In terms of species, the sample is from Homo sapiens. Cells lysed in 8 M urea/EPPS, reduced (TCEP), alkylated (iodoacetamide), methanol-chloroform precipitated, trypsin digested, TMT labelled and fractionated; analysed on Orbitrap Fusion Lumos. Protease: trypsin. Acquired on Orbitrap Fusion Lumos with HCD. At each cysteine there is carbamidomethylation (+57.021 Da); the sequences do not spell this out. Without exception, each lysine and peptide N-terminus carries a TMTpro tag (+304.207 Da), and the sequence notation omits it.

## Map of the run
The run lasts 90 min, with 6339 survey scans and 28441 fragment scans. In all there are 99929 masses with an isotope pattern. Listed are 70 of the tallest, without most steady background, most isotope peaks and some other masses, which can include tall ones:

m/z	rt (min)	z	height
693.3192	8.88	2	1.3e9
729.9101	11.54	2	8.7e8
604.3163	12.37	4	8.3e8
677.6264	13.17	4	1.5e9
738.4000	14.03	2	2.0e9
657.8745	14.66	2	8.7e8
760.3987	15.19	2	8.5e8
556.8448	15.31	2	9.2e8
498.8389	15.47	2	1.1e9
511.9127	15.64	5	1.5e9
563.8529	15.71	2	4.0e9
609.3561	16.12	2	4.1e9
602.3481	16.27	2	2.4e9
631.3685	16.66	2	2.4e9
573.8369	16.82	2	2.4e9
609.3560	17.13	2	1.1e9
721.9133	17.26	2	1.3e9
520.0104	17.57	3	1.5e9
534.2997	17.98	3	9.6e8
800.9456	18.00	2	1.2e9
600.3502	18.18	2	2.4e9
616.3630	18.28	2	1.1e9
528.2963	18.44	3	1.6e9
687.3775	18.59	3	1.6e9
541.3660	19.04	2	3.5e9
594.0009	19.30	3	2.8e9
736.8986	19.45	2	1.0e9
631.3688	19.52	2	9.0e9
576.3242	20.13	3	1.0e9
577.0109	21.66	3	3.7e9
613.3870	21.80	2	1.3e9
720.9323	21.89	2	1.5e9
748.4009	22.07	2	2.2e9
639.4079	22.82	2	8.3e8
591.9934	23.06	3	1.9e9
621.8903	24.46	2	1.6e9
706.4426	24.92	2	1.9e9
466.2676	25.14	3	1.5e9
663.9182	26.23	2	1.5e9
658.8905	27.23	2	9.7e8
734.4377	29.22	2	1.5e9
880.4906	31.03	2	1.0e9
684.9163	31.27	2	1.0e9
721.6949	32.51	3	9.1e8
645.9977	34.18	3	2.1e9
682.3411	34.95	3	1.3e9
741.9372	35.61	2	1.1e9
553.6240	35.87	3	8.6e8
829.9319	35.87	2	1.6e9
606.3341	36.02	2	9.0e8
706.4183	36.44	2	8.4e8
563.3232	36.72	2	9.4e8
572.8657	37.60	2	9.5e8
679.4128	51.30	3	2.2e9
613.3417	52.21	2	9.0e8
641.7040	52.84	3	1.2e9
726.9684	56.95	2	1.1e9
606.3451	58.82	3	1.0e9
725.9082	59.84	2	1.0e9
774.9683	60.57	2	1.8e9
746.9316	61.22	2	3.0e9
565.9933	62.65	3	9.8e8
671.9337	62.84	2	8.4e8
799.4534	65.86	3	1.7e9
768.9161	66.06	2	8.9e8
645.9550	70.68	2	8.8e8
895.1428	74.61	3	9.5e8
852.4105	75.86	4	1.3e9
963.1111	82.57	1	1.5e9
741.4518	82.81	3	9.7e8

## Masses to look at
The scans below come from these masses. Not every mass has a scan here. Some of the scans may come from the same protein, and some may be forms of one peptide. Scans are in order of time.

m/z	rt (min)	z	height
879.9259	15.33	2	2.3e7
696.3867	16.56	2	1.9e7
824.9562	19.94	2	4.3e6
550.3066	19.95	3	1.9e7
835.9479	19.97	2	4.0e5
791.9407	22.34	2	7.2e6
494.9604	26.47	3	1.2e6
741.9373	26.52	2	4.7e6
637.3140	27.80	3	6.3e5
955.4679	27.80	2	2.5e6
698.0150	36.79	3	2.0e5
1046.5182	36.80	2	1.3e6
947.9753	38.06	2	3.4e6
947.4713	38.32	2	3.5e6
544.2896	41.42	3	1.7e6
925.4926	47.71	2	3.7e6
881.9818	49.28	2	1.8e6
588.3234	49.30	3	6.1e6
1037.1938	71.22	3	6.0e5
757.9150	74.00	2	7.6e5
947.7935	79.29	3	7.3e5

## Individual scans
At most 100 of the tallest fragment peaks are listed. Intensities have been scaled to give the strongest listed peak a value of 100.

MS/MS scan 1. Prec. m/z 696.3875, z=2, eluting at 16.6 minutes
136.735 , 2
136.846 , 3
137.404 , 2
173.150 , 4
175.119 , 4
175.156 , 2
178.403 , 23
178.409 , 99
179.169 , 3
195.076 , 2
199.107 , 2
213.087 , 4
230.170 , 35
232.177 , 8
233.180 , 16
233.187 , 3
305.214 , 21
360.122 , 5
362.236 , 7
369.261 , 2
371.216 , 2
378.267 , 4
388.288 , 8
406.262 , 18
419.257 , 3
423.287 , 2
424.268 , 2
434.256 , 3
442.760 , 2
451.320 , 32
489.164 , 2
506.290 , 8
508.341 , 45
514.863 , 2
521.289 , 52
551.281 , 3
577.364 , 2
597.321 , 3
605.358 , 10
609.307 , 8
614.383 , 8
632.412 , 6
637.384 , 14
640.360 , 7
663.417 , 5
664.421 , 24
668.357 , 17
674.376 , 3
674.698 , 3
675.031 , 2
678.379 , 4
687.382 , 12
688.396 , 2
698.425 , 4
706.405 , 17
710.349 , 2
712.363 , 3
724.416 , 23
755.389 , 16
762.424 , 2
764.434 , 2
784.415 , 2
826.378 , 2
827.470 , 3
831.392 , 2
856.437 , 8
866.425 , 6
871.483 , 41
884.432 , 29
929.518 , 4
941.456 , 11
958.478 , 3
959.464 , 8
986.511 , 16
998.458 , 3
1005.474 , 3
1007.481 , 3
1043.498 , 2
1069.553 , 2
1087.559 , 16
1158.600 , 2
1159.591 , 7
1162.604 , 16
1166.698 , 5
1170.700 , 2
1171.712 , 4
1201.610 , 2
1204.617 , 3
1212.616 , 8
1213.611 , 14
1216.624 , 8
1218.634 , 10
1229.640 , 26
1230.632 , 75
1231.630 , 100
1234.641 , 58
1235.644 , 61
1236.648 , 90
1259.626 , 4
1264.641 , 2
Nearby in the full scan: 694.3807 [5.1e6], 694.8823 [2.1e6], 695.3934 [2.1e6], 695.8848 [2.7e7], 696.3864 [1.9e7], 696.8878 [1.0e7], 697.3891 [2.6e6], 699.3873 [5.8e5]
Plausible peptides:
1) TDFSEGK | 99%
Fragment assignments: 305.214 (tag ion), 378.267 (a1), 406.262 (b1), 451.320 (y1), 508.341 (y2), 521.289 (b2), 637.384 (y3), 640.360 (a3), 668.357 (b3), 687.382 (parent-H2O(2+)), 706.405 (y4-H2O), 724.416 (y4), 755.389 (b4), 856.437 (a5), 866.425 (b5-H2O), 871.483 (y5), 884.432 (b5), 941.456 (b6), 986.511 (y6)

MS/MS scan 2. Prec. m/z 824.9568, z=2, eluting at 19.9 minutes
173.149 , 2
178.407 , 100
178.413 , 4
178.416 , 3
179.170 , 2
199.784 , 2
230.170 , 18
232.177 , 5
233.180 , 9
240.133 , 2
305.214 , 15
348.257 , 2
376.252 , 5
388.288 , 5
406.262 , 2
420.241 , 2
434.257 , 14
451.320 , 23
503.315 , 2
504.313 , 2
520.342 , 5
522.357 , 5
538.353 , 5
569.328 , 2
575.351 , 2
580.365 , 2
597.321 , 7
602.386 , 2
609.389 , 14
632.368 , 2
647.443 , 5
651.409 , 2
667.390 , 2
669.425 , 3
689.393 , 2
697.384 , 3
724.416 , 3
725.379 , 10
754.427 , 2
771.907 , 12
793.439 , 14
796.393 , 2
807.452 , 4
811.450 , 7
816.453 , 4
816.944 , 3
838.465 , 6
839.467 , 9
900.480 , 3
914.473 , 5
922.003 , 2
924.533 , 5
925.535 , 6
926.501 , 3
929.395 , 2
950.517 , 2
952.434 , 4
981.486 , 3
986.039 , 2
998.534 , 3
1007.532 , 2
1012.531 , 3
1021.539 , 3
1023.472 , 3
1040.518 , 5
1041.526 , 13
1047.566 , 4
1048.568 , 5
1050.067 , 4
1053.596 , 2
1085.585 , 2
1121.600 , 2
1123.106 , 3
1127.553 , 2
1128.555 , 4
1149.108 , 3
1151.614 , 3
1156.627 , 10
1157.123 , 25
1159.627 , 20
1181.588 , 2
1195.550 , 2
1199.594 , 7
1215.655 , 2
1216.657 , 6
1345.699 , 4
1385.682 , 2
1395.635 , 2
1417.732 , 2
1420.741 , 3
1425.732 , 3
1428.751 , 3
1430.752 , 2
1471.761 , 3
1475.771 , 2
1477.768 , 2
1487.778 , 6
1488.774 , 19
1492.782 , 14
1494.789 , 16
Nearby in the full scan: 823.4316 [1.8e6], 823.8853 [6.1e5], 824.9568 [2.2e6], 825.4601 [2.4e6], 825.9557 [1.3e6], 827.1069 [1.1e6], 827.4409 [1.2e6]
Plausible peptides:
1) EYQLSDSAK | 99%
Fragment assignments: 305.214 (tag ion), 406.262 (a1), 434.257 (b1), 451.320 (y1), 522.357 (y2), 569.328 (a2), 597.321 (b2), 609.389 (y3), 697.384 (a3), 724.416 (y4), 725.379 (b3), 793.439 (y5-H2O), 811.450 (y5), 838.465 (b4), 924.533 (y6), 1012.531 (a6), 1040.518 (b6), 1127.553 (b7), 1215.655 (y8)

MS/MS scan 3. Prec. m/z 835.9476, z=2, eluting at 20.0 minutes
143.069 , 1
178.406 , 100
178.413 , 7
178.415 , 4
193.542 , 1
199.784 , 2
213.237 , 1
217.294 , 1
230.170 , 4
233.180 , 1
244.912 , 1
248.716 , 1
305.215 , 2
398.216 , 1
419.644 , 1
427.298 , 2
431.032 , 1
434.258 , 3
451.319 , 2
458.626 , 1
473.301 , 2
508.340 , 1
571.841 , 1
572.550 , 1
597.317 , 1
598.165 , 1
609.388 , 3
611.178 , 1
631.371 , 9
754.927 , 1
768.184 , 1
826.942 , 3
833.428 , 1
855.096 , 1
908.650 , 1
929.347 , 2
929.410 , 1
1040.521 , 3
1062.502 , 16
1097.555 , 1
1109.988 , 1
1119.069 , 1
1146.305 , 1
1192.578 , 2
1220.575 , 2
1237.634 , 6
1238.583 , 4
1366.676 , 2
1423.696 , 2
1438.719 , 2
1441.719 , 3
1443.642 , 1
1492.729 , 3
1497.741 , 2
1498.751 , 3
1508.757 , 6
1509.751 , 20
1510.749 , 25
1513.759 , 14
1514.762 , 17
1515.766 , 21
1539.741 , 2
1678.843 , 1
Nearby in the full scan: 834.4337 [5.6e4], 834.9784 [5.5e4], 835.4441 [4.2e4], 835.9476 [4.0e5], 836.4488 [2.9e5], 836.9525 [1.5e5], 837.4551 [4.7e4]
Plausible peptides:
1) EYQLSDSAK with a sodium ion in place of a proton (+21.982 Da); the site is not settled | 40%
Fragment assignments: 305.215 (tag ion), 434.258 (b1), 451.319 (y1), 597.317 (b2), 609.388 (y3), 826.942 (parent-H2O(2+)), 833.428 (y5), 1062.502 (b6), 1192.578 (a8), 1220.575 (b8), 1237.634 (y8)

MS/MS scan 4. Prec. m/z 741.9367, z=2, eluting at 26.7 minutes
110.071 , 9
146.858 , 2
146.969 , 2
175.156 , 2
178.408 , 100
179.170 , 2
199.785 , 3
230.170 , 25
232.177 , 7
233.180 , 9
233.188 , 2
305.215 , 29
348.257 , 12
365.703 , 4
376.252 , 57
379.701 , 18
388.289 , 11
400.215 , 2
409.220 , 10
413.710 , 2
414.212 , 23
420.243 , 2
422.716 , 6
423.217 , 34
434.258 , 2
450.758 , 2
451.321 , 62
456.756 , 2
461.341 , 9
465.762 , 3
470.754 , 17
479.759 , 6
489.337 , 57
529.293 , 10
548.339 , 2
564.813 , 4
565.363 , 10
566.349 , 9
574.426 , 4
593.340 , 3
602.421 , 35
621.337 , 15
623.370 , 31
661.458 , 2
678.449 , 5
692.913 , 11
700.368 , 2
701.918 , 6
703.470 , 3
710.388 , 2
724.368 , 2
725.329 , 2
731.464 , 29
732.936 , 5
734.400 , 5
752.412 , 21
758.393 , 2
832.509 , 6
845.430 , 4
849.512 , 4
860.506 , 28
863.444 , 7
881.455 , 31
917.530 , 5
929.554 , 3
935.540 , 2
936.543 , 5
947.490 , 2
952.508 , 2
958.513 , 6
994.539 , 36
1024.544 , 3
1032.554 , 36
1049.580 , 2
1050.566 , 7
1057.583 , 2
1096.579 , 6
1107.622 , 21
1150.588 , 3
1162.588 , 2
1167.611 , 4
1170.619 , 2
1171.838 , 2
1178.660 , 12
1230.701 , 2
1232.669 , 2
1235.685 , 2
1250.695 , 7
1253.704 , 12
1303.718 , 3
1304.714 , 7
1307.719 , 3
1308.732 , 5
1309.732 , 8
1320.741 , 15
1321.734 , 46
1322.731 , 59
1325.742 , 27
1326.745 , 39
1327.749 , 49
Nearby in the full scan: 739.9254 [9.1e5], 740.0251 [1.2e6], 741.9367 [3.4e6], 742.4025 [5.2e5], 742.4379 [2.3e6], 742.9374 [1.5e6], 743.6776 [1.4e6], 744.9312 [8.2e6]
Plausible peptides:
1) AIIEEGDK | 99%
Fragment assignments: 305.215 (tag ion), 348.257 (a1), 376.252 (b1), 451.321 (y1), 461.341 (a2), 489.337 (b2), 548.339 (y2-H2O), 566.349 (y2), 574.426 (a3), 602.421 (b3), 623.370 (y3), 703.470 (a4), 731.464 (b4), 732.936 (parent-H2O(2+)), 734.400 (y4-H2O), 752.412 (y4), 832.509 (a5), 860.506 (b5), 863.444 (y5-H2O), 881.455 (y5), 917.530 (b6), 994.539 (y6), 1032.554 (b7), 1107.622 (y7)
Likely also present: MGQHSLVACSGNLNK (3+, m/z 742.07): 565.363 (y2), 621.337 (b3), 678.449 (y3), 758.393 (b4), 845.430 (b5), 849.512 (y5), 936.543 (y6), 958.513 (b6), 1057.583 (b7), 1096.579 (y7), 1167.611 (y8)

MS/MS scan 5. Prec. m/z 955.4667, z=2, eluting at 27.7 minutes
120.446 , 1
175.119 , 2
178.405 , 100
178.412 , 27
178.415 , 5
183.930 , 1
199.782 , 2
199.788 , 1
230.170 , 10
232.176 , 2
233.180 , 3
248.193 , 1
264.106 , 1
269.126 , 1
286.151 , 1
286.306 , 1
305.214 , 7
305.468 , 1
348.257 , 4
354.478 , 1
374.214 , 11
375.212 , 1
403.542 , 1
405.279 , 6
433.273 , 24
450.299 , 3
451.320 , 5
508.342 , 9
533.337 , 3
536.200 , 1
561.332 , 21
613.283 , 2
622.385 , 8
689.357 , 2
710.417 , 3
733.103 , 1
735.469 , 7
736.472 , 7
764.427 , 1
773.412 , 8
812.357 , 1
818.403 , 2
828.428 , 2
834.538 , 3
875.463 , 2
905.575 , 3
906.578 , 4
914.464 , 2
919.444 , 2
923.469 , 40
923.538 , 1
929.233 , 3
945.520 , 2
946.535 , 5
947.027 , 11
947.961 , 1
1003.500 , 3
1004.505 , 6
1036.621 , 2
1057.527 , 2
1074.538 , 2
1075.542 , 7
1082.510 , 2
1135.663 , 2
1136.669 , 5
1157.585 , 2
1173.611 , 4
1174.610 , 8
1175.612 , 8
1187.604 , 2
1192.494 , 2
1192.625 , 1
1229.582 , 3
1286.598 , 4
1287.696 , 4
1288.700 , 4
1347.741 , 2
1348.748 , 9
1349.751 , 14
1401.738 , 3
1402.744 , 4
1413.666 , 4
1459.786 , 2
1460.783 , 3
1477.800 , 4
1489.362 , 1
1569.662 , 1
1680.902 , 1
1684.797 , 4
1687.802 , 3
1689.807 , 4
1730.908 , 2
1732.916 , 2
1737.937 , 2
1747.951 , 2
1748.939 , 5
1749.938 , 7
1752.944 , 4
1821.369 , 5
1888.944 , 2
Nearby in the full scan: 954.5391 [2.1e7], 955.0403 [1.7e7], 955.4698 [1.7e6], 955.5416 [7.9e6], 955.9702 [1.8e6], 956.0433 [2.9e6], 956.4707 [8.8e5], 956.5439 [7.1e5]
Plausible peptides:
1) QTM[Oxidation]FYTEVTDAQR | 90%
Fragment assignments: 175.119 (y1), 286.151 (y2-NH3), 305.214 (tag ion), 374.214 (y3), 405.279 (a1), 433.273 (b1), 689.357 (y6), 764.427 (b4-CH4SO), 818.403 (y7), 828.428 (b4), 919.444 (y8), 923.469 (parent-CH4SO(2+)), 1082.510 (y9), 1157.585 (b7-CH4SO), 1229.582 (y10), 1413.666 (y12-CH4SO)
Likely also present: QQPDTEAVLNGK (2+, m/z 954.54): 451.320 (y1), 508.342 (y2), 561.332 (b2), 622.385 (y3), 735.469 (y4), 773.412 (b4), 834.538 (y5), 905.575 (y6), 1003.500 (b6), 1074.538 (b7), 1135.663 (y8), 1173.611 (b8), 1347.741 (y10)

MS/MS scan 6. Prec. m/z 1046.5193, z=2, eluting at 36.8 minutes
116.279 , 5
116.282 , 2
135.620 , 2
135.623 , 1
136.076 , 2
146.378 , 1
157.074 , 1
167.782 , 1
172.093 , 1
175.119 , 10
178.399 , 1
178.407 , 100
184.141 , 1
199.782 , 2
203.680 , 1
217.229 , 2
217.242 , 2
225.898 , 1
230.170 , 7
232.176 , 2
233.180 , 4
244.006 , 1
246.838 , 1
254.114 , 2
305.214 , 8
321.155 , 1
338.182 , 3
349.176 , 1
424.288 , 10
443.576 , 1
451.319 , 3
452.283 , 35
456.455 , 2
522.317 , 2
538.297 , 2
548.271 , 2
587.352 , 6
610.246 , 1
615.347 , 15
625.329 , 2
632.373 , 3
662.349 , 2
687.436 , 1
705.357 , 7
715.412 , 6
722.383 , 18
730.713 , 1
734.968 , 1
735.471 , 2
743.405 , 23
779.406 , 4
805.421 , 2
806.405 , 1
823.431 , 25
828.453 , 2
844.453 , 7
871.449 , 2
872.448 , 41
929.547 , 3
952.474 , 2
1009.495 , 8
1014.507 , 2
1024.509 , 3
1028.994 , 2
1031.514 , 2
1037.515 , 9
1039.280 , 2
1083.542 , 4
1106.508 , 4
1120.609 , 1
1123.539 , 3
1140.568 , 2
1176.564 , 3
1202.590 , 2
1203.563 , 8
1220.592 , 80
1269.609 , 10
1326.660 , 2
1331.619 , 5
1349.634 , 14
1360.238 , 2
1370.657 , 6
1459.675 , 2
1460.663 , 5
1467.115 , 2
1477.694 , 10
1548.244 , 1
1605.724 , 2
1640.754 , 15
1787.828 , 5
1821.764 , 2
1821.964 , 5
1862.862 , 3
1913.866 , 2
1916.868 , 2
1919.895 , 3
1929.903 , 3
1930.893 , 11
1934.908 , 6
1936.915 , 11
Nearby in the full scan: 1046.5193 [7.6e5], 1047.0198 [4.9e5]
Plausible peptides:
1) FYQEPNGETPSSLYR | 99%
Fragment assignments: 136.076 (immonium Y), 175.119 (y1), 305.214 (tag ion), 321.155 (y2-NH3), 338.182 (y2), 424.288 (a1), 452.283 (b1), 538.297 (y4), 548.271 (int(PSSLY)), 587.352 (a2), 615.347 (b2), 625.329 (y5), 705.357 (y6-NH3), 715.412 (a3), 722.383 (y6), 743.405 (b3), 805.421 (y7-H2O), 806.405 (y7-NH3), 823.431 (y7), 844.453 (a4), 872.448 (b4), 952.474 (y8), 1009.495 (y9), 1037.515 (parent-H2O(2+)), 1083.542 (b6), 1106.508 (y10-NH3), 1123.539 (y10), 1140.568 (b7), 1202.590 (y11-H2O), 1203.563 (y11-NH3), 1220.592 (y11), 1269.609 (b8), 1331.619 (y12-H2O), 1349.634 (y12), 1370.657 (b9), 1459.675 (y13-H2O), 1460.663 (y13-NH3), 1477.694 (y13), 1640.754 (y14)

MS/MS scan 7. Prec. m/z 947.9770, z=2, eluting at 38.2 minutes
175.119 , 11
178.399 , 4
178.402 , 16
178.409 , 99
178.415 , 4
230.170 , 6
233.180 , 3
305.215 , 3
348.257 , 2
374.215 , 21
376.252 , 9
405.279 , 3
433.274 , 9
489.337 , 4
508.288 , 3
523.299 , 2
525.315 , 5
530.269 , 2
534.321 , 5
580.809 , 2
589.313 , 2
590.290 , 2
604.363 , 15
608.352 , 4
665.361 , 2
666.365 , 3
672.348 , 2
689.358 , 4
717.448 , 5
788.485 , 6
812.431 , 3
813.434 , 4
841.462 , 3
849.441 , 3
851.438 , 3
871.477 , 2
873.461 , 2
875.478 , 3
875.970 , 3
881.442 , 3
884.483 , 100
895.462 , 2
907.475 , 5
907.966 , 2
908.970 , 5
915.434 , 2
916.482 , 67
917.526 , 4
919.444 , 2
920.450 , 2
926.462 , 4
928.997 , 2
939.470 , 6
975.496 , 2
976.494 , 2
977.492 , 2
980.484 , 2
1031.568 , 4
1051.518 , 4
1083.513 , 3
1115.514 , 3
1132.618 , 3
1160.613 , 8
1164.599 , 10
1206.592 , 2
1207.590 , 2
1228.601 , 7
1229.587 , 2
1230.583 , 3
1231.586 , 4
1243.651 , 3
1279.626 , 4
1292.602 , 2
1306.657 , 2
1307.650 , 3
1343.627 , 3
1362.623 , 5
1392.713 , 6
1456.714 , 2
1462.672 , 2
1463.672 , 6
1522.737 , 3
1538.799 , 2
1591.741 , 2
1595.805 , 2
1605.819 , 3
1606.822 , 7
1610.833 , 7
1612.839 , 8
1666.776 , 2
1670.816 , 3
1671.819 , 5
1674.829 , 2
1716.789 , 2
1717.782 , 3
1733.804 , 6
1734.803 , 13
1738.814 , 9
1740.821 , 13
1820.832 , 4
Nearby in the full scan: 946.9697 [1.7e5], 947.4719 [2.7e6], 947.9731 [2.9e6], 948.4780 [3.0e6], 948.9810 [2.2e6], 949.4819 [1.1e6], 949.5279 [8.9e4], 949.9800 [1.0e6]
Plausible peptides:
1) QTMFYTEVTDAQR isolated at M+1 | 90%
Fragment assignments: 175.119 (y1), 305.215 (tag ion), 374.215 (y3), 405.279 (a1), 433.274 (b1), 534.321 (b2), 590.290 (y5), 665.361 (b3), 666.365 (b3 isotope), 689.358 (y6), 812.431 (b4), 813.434 (b4 isotope), 919.444 (y8), 920.450 (y8 isotope), 975.496 (b5), 976.494 (b5 isotope), 977.492 (b5 2nd isotope), 1229.587 (y10), 1230.583 (y10 isotope), 1231.586 (y10 2nd isotope)

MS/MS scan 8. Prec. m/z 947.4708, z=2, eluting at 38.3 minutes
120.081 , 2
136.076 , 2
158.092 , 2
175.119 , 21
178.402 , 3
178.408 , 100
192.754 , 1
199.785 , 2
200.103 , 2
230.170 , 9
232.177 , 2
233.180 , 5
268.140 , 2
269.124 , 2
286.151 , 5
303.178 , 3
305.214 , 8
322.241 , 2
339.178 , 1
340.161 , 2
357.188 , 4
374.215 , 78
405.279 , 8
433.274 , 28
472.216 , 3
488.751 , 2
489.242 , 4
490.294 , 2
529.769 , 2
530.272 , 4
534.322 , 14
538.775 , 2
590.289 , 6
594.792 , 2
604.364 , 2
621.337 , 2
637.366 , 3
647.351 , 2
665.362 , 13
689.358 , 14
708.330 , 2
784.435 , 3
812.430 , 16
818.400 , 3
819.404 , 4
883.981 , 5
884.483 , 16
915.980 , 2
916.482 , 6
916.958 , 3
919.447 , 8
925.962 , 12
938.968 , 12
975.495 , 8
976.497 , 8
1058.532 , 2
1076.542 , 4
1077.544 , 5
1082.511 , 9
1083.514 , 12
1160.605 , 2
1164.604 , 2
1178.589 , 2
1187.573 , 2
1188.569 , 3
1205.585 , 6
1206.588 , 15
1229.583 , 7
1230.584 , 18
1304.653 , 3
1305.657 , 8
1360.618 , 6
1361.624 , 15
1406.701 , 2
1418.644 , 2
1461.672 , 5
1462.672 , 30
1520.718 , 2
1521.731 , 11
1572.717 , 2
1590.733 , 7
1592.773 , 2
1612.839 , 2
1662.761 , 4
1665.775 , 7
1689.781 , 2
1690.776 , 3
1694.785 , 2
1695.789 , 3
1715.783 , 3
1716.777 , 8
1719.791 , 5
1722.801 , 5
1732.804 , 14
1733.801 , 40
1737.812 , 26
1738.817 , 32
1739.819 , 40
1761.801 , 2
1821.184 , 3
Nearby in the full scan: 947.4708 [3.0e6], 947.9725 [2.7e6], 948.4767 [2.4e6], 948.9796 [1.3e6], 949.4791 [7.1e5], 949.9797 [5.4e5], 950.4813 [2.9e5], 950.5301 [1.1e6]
Against scan 5, this peptide measures about 15.99 Da lighter. Recurring here: that scan's b1, y1, y3, y6, y7, y8, y9 and y10. Shifted by that mass: scan 5's b4 to 812.430.
Plausible peptides:
1) QTMFYTEVTDAQR | 99%
Fragment assignments: 120.081 (immonium F), 136.076 (immonium Y), 158.092 (y1-NH3), 175.119 (y1), 286.151 (y2-NH3), 303.178 (y2), 305.214 (tag ion), 357.188 (y3-NH3), 374.215 (y3), 405.279 (a1), 433.274 (b1), 472.216 (y4-NH3), 489.242 (y4), 534.322 (b2), 590.289 (y5), 637.366 (a3), 647.351 (b3-H2O), 665.362 (b3), 689.358 (y6), 784.435 (a4), 812.430 (b4), 818.400 (y7), 919.447 (y8), 975.495 (b5), 976.497 (b5 isotope), 1058.532 (b6-H2O), 1076.542 (b6), 1077.544 (b6 isotope), 1082.511 (y9), 1083.514 (y9 isotope), 1187.573 (b7-H2O), 1188.569 (b7-H2O isotope), 1205.585 (b7), 1229.583 (y10), 1304.653 (b8), 1360.618 (y11), 1461.672 (y12), 1520.718 (b10)

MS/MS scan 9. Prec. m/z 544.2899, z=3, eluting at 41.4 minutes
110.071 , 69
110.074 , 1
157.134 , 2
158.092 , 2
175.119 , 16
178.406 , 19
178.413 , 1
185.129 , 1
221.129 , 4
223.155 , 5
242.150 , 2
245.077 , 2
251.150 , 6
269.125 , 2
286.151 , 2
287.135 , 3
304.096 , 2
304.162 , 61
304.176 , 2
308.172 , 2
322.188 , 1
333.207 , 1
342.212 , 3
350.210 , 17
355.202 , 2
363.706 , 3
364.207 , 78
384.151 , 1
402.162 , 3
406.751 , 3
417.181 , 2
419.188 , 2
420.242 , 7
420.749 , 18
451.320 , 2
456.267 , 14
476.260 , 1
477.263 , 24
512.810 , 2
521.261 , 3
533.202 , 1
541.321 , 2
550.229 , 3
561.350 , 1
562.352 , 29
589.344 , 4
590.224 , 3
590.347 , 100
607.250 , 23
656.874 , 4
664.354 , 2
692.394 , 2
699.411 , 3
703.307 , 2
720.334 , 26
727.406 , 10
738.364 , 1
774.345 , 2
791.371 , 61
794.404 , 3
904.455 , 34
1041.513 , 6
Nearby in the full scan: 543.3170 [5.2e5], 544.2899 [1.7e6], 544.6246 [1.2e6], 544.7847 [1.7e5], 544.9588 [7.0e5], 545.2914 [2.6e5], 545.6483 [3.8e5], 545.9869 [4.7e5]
Plausible peptides:
1) DGIHLALGMDER | 99%
Fragment assignments: 110.071 (immonium H), 157.134 (int(LA-CO)), 158.092 (y1-NH3), 175.119 (y1), 185.129 (int(LA)), 223.155 (int(IH-CO)), 242.150 (int(ALG)), 245.077 (int(DE)), 251.150 (int(IH)), 286.151 (y2-H2O), 287.135 (y2-NH3), 304.096 (int(GMD)), 304.162 (y2), 308.172 (int(GIH)), 322.188 (int(HLA)), 355.202 (b4-H2O(2+)), 364.207 (b4(2+)), 402.162 (y3-NH3), 417.181 (int(LGMD)), 419.188 (y3), 420.242 (b1), 420.749 (b5(2+)), 456.267 (b6(2+)), 477.263 (b2), 512.810 (b7(2+)), 521.261 (y9(2+)), 533.202 (y4-NH3), 541.321 (b8(2+)), 550.229 (y4), 562.352 (a3), 590.224 (y5-NH3), 590.347 (b3), 607.250 (y5), 664.354 (b10(2+)), 699.411 (a4), 703.307 (y6-NH3), 720.334 (y6), 727.406 (b4), 774.345 (y7-NH3), 791.371 (y7), 904.455 (y8), 1041.513 (y9)

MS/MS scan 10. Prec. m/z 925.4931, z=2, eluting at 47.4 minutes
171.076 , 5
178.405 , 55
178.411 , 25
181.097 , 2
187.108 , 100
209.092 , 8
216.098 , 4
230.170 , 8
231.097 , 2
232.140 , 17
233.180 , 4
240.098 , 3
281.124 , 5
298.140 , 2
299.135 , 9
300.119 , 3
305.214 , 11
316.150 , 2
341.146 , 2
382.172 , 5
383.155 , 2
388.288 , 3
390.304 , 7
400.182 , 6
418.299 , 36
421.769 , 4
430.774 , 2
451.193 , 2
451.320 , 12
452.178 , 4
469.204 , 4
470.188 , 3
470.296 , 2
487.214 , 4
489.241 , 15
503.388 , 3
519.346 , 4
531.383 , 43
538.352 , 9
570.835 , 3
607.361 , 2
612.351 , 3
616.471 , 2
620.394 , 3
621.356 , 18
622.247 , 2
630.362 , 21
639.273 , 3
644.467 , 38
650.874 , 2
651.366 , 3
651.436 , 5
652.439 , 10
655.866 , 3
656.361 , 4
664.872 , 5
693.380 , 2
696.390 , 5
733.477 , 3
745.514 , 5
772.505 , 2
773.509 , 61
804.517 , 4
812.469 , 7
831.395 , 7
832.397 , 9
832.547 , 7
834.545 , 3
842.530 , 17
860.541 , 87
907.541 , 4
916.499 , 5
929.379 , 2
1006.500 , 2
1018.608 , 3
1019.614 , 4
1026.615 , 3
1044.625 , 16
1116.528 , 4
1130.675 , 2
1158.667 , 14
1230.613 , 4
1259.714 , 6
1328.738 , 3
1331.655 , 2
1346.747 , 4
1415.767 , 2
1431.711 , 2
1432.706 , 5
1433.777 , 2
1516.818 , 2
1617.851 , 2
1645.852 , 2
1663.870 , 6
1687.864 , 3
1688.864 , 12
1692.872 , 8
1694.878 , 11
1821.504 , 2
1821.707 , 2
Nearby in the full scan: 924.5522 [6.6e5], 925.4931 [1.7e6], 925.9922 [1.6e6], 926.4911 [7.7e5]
Plausible peptides:
1) LIIESPSNTSSTEPA | 99%
Fragment assignments: 187.108 (y2), 216.098 (int(NT)), 231.097 (int(TE)), 281.124 (int(PSN-H2O)), 298.140 (y3-H2O), 299.135 (int(PSN)), 305.214 (tag ion), 316.150 (y3), 390.304 (a1), 400.182 (int(PSNT)), 418.299 (b1), 487.214 (int(PSNTS)), 503.388 (a2), 531.383 (b2), 616.471 (a3), 644.467 (b3), 745.514 (a4), 773.509 (b4), 832.547 (a5), 842.530 (b5-H2O), 860.541 (b5), 1026.615 (b7-H2O), 1044.625 (b7), 1130.675 (a8), 1158.667 (b8), 1259.714 (b9), 1328.738 (b10-H2O), 1346.747 (b10), 1415.767 (b11-H2O), 1433.777 (b11), 1516.818 (b12-H2O), 1645.852 (b13-H2O), 1663.870 (b13)

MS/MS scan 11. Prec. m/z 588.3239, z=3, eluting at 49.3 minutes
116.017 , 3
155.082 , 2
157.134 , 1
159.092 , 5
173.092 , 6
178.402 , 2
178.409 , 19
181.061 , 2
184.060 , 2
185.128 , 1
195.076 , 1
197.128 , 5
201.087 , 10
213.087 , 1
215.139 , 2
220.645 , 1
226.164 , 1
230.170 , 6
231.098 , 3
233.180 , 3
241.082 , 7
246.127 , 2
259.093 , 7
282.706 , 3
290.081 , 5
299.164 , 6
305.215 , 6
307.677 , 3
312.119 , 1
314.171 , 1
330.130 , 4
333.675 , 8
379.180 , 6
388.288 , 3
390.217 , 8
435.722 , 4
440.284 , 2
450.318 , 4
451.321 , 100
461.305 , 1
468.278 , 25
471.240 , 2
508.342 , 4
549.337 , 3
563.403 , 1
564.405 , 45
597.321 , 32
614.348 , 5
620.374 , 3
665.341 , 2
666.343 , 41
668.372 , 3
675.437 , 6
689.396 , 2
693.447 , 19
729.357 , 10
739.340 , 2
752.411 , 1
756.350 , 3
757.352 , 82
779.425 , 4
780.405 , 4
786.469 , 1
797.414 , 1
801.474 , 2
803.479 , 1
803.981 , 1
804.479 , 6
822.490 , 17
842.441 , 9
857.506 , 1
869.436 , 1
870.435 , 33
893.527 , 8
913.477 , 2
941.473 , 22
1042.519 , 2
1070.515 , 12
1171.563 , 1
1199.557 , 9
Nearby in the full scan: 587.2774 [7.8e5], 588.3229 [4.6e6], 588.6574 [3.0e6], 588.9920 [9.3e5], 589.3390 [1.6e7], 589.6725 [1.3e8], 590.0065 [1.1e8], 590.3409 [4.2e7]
Plausible peptides:
1) YECLAEEIK | 99%
Fragment assignments: 157.134 (int(LA-CO)), 173.092 (int(AE-CO)), 185.128 (int(LA)), 201.087 (int(AE)), 226.164 (y1(2+)), 231.098 (int(EE-CO)), 241.082 (int(EE-H2O)), 259.093 (int(EE)), 282.706 (y2(2+)), 290.081 (int(EC)), 305.215 (tag ion), 312.119 (int(AEE-H2O)), 314.171 (int(LAE)), 330.130 (int(AEE)), 440.284 (a1), 451.321 (y1), 468.278 (b1), 564.405 (y2), 597.321 (b2), 675.437 (y3-H2O), 693.447 (y3), 729.357 (a3), 739.340 (b3-H2O), 757.352 (b3), 804.479 (y4-H2O), 822.490 (y4), 842.441 (a4), 870.435 (b4), 893.527 (y5), 913.477 (a5), 941.473 (b5), 1042.519 (a6), 1070.515 (b6), 1171.563 (a7), 1199.557 (b7)

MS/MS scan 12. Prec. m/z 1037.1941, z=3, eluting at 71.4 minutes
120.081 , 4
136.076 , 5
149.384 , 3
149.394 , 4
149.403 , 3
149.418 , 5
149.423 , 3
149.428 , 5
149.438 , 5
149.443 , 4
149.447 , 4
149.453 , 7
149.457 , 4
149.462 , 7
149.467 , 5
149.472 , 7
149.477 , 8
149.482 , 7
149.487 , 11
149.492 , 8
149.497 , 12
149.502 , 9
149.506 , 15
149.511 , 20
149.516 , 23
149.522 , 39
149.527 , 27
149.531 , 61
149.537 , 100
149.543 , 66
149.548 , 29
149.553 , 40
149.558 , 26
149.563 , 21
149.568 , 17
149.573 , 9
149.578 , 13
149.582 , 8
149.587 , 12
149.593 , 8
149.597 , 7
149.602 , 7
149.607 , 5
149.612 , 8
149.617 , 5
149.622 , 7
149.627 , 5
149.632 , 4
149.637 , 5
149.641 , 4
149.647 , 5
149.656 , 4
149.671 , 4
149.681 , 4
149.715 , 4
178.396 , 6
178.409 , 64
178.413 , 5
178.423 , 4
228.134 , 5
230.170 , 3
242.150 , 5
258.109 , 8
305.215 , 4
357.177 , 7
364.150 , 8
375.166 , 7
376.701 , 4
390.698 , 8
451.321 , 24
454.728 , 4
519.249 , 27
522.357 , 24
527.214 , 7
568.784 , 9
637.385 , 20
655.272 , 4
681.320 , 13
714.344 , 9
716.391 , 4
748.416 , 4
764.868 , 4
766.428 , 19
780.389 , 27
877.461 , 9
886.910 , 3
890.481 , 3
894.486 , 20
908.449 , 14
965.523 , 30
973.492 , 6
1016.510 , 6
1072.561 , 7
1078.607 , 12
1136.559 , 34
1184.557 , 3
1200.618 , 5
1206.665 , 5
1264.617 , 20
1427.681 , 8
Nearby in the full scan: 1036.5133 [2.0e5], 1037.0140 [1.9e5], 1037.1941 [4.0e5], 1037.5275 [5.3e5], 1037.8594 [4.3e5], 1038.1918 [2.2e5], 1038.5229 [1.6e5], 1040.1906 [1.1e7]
Plausible peptides:
1) NM[Oxidation]DVQEVQYTFDLQLAQEDAK | 99%
Fragment assignments: 120.081 (immonium F), 136.076 (immonium Y), 305.215 (tag ion), 357.177 (int(VQE)), 364.150 (int(TFD)), 451.321 (y1), 522.357 (y2), 527.214 (int(YTFD)), 637.385 (y3), 681.320 (b3), 716.391 (b4-CH4SO), 748.416 (y4-H2O), 766.428 (y4), 780.389 (b4), 877.461 (y5-NH3), 894.486 (y5), 908.449 (b5), 965.523 (y6), 973.492 (b6-CH4SO), 1072.561 (b7-CH4SO), 1078.607 (y7), 1136.559 (b7), 1200.618 (b8-CH4SO), 1206.665 (y8), 1264.617 (b8), 1427.681 (b9)

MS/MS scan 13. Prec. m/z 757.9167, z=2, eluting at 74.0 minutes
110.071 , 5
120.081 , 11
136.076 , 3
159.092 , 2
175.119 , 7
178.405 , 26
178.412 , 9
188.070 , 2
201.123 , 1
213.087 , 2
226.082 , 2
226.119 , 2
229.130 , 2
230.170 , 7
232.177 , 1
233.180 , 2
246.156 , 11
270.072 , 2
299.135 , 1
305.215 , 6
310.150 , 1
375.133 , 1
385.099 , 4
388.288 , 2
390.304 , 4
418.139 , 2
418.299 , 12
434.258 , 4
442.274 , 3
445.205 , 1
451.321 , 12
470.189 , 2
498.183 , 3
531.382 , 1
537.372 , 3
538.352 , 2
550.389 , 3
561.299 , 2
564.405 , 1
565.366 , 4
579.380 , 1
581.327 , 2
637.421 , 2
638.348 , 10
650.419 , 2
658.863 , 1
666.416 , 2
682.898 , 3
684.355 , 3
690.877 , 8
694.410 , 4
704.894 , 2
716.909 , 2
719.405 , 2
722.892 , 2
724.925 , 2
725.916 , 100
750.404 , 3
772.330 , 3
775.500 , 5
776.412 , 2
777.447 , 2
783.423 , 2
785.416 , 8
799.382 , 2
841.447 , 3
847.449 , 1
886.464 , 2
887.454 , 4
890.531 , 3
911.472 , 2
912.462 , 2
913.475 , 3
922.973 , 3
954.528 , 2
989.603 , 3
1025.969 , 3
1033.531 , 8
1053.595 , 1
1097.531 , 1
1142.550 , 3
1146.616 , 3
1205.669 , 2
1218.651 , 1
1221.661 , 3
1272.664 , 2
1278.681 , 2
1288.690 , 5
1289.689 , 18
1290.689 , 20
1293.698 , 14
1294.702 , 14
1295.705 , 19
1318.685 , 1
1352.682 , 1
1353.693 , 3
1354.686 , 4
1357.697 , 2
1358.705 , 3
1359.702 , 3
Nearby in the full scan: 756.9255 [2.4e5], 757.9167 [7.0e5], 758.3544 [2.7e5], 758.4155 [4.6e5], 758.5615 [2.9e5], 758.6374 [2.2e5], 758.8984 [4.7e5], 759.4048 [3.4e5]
Plausible peptides:
1) LFEM[Oxidation]LVSEAR | 90%
Fragment assignments: 120.081 (immonium F), 175.119 (y1), 229.130 (y2-NH3), 246.156 (y2), 305.215 (tag ion), 390.304 (a1), 418.299 (b1), 445.205 (y4-NH3), 537.372 (a2), 561.299 (y5), 565.366 (b2), 666.416 (a3), 694.410 (b3), 725.916 (parent-CH4SO(2+)), 777.447 (b4-CH4SO), 841.447 (b4), 886.464 (y8-CH4SO), 890.531 (b5-CH4SO), 954.528 (b5), 989.603 (b6-CH4SO), 1033.531 (y9-CH4SO), 1053.595 (b6), 1097.531 (y9), 1205.669 (b8-CH4SO)

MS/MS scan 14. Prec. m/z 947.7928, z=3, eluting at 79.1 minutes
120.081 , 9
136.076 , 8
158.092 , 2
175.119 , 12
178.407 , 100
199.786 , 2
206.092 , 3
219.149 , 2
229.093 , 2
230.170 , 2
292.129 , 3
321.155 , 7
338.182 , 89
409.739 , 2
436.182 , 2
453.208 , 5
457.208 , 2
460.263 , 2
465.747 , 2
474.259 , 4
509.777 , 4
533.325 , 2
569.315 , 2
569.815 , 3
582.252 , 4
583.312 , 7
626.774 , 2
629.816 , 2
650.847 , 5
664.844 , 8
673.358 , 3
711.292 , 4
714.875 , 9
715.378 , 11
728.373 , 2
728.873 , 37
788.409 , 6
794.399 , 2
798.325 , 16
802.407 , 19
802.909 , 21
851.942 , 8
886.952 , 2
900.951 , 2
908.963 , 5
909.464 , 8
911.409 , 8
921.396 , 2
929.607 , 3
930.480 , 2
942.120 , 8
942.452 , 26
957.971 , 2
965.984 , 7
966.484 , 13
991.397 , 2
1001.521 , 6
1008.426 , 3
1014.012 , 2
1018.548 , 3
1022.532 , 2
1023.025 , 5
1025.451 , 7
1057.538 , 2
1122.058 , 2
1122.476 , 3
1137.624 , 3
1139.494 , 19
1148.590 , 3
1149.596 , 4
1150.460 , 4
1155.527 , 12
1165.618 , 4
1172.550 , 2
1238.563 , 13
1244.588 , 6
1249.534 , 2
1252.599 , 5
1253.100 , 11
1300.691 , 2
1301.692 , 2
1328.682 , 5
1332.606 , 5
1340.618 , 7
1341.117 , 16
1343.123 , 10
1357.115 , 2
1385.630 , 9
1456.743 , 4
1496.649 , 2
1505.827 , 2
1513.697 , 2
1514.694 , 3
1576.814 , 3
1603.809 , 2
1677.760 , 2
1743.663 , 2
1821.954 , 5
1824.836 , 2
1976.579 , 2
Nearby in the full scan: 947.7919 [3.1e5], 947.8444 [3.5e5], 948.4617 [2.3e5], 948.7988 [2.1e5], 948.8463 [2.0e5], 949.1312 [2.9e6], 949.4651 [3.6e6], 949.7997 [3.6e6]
Plausible peptides:
1) LDREEAFYQFVNNLSEEDYR | 99%
Fragment assignments: 120.081 (immonium F), 136.076 (immonium Y), 158.092 (y1-NH3), 175.119 (y1), 229.093 (int(NN)), 292.129 (int(YQ)), 321.155 (y2-NH3), 338.182 (y2), 409.739 (b4(2+)), 436.182 (y3-NH3), 453.208 (y3), 465.747 (b5-NH3(2+)), 474.259 (b5(2+)), 509.777 (b6(2+)), 533.325 (b2), 582.252 (y4), 583.312 (b7(2+)), 664.844 (b8(2+)), 711.292 (y5), 728.873 (b9(2+)), 798.325 (y6), 802.407 (b10(2+)), 802.909 (b10(2+) isotope), 851.942 (b11(2+)), 908.963 (b12(2+)), 909.464 (b12(2+) isotope), 911.409 (y7), 930.480 (b5-NH3), 942.120 (parent-NH3(3+)), 942.452 (parent-NH3(3+) isotope), 965.984 (b13(2+)), 966.484 (b13(2+) isotope), 1001.521 (b6-NH3), 1008.426 (y8-NH3), 1014.012 (b14-NH3(2+)), 1018.548 (b6), 1022.532 (b14(2+)), 1023.025 (b14(2+) isotope), 1025.451 (y8), 1057.538 (b15-NH3(2+)), 1122.058 (b16-NH3(2+)), 1122.476 (y9-NH3), 1137.624 (a7), 1139.494 (y9), 1148.590 (b7-NH3), 1149.596 (b7-NH3 isotope), 1165.618 (b7), 1238.563 (y10), 1252.599 (b18(2+)), 1253.100 (b18(2+) isotope), 1300.691 (a8), 1301.692 (a8 isotope), 1328.682 (b8), 1385.630 (y11), 1456.743 (b9), 1513.697 (y12), 1514.694 (y12 isotope), 1603.809 (b10)

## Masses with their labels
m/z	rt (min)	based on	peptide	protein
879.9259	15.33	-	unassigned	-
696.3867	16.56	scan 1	TDFSEGK	DNAJC13
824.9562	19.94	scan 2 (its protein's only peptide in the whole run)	EYQLSDSAK	GNA11 (or a close relative) (rests on one peptide)
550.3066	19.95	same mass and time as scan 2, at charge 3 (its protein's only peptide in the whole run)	EYQLSDSAK	GNA11 (or a close relative) (rests on one peptide)
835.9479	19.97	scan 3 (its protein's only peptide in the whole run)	EYQLSDSAK and a sodium ion in place of a proton (+21.982 Da), position not fixed by the fragments (only a guess)	GNA11 (or a close relative), if the peptide is right (rests on one peptide)
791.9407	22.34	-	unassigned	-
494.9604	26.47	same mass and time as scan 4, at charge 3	AIIEEGDK	DNAJC13
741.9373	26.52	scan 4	AIIEEGDK	DNAJC13
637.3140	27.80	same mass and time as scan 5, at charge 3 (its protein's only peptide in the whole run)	QTM[Oxidation]FYTEVTDAQR	NUDT14 (rests on one peptide)
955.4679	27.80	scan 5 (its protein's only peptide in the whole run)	QTM[Oxidation]FYTEVTDAQR	NUDT14 (rests on one peptide)
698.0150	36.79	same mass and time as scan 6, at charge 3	FYQEPNGETPSSLYR	THOC2
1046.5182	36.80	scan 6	FYQEPNGETPSSLYR	THOC2
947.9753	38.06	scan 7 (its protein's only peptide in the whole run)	QTMFYTEVTDAQR isolated at M+1	NUDT14 (rests on one peptide)
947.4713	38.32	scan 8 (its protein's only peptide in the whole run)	QTMFYTEVTDAQR	NUDT14 (rests on one peptide)
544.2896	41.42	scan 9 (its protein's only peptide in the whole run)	DGIHLALGMDER	DCC (rests on one peptide)
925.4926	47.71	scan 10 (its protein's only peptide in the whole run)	LIIESPSNTSSTEPA	COIL (rests on one peptide)
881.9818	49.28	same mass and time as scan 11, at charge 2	YECLAEEIK	DNAJC13
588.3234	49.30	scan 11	YECLAEEIK	DNAJC13
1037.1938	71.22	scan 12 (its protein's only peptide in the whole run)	NM[Oxidation]DVQEVQYTFDLQLAQEDAK	TDG (rests on one peptide)
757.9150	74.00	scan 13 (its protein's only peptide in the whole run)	LFEM[Oxidation]LVSEAR	FHIP1B (rests on one peptide)
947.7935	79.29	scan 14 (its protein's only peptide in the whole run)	LDREEAFYQFVNNLSEEDYR	RLIM (rests on one peptide)

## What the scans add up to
- Scans 1, 4 and 11: 3 peptides of DnaJ homolog subfamily C member 13 (DNAJC13, O75165). These scans cover residues 102-108, 587-594 and 818-826 of its 2243 residues.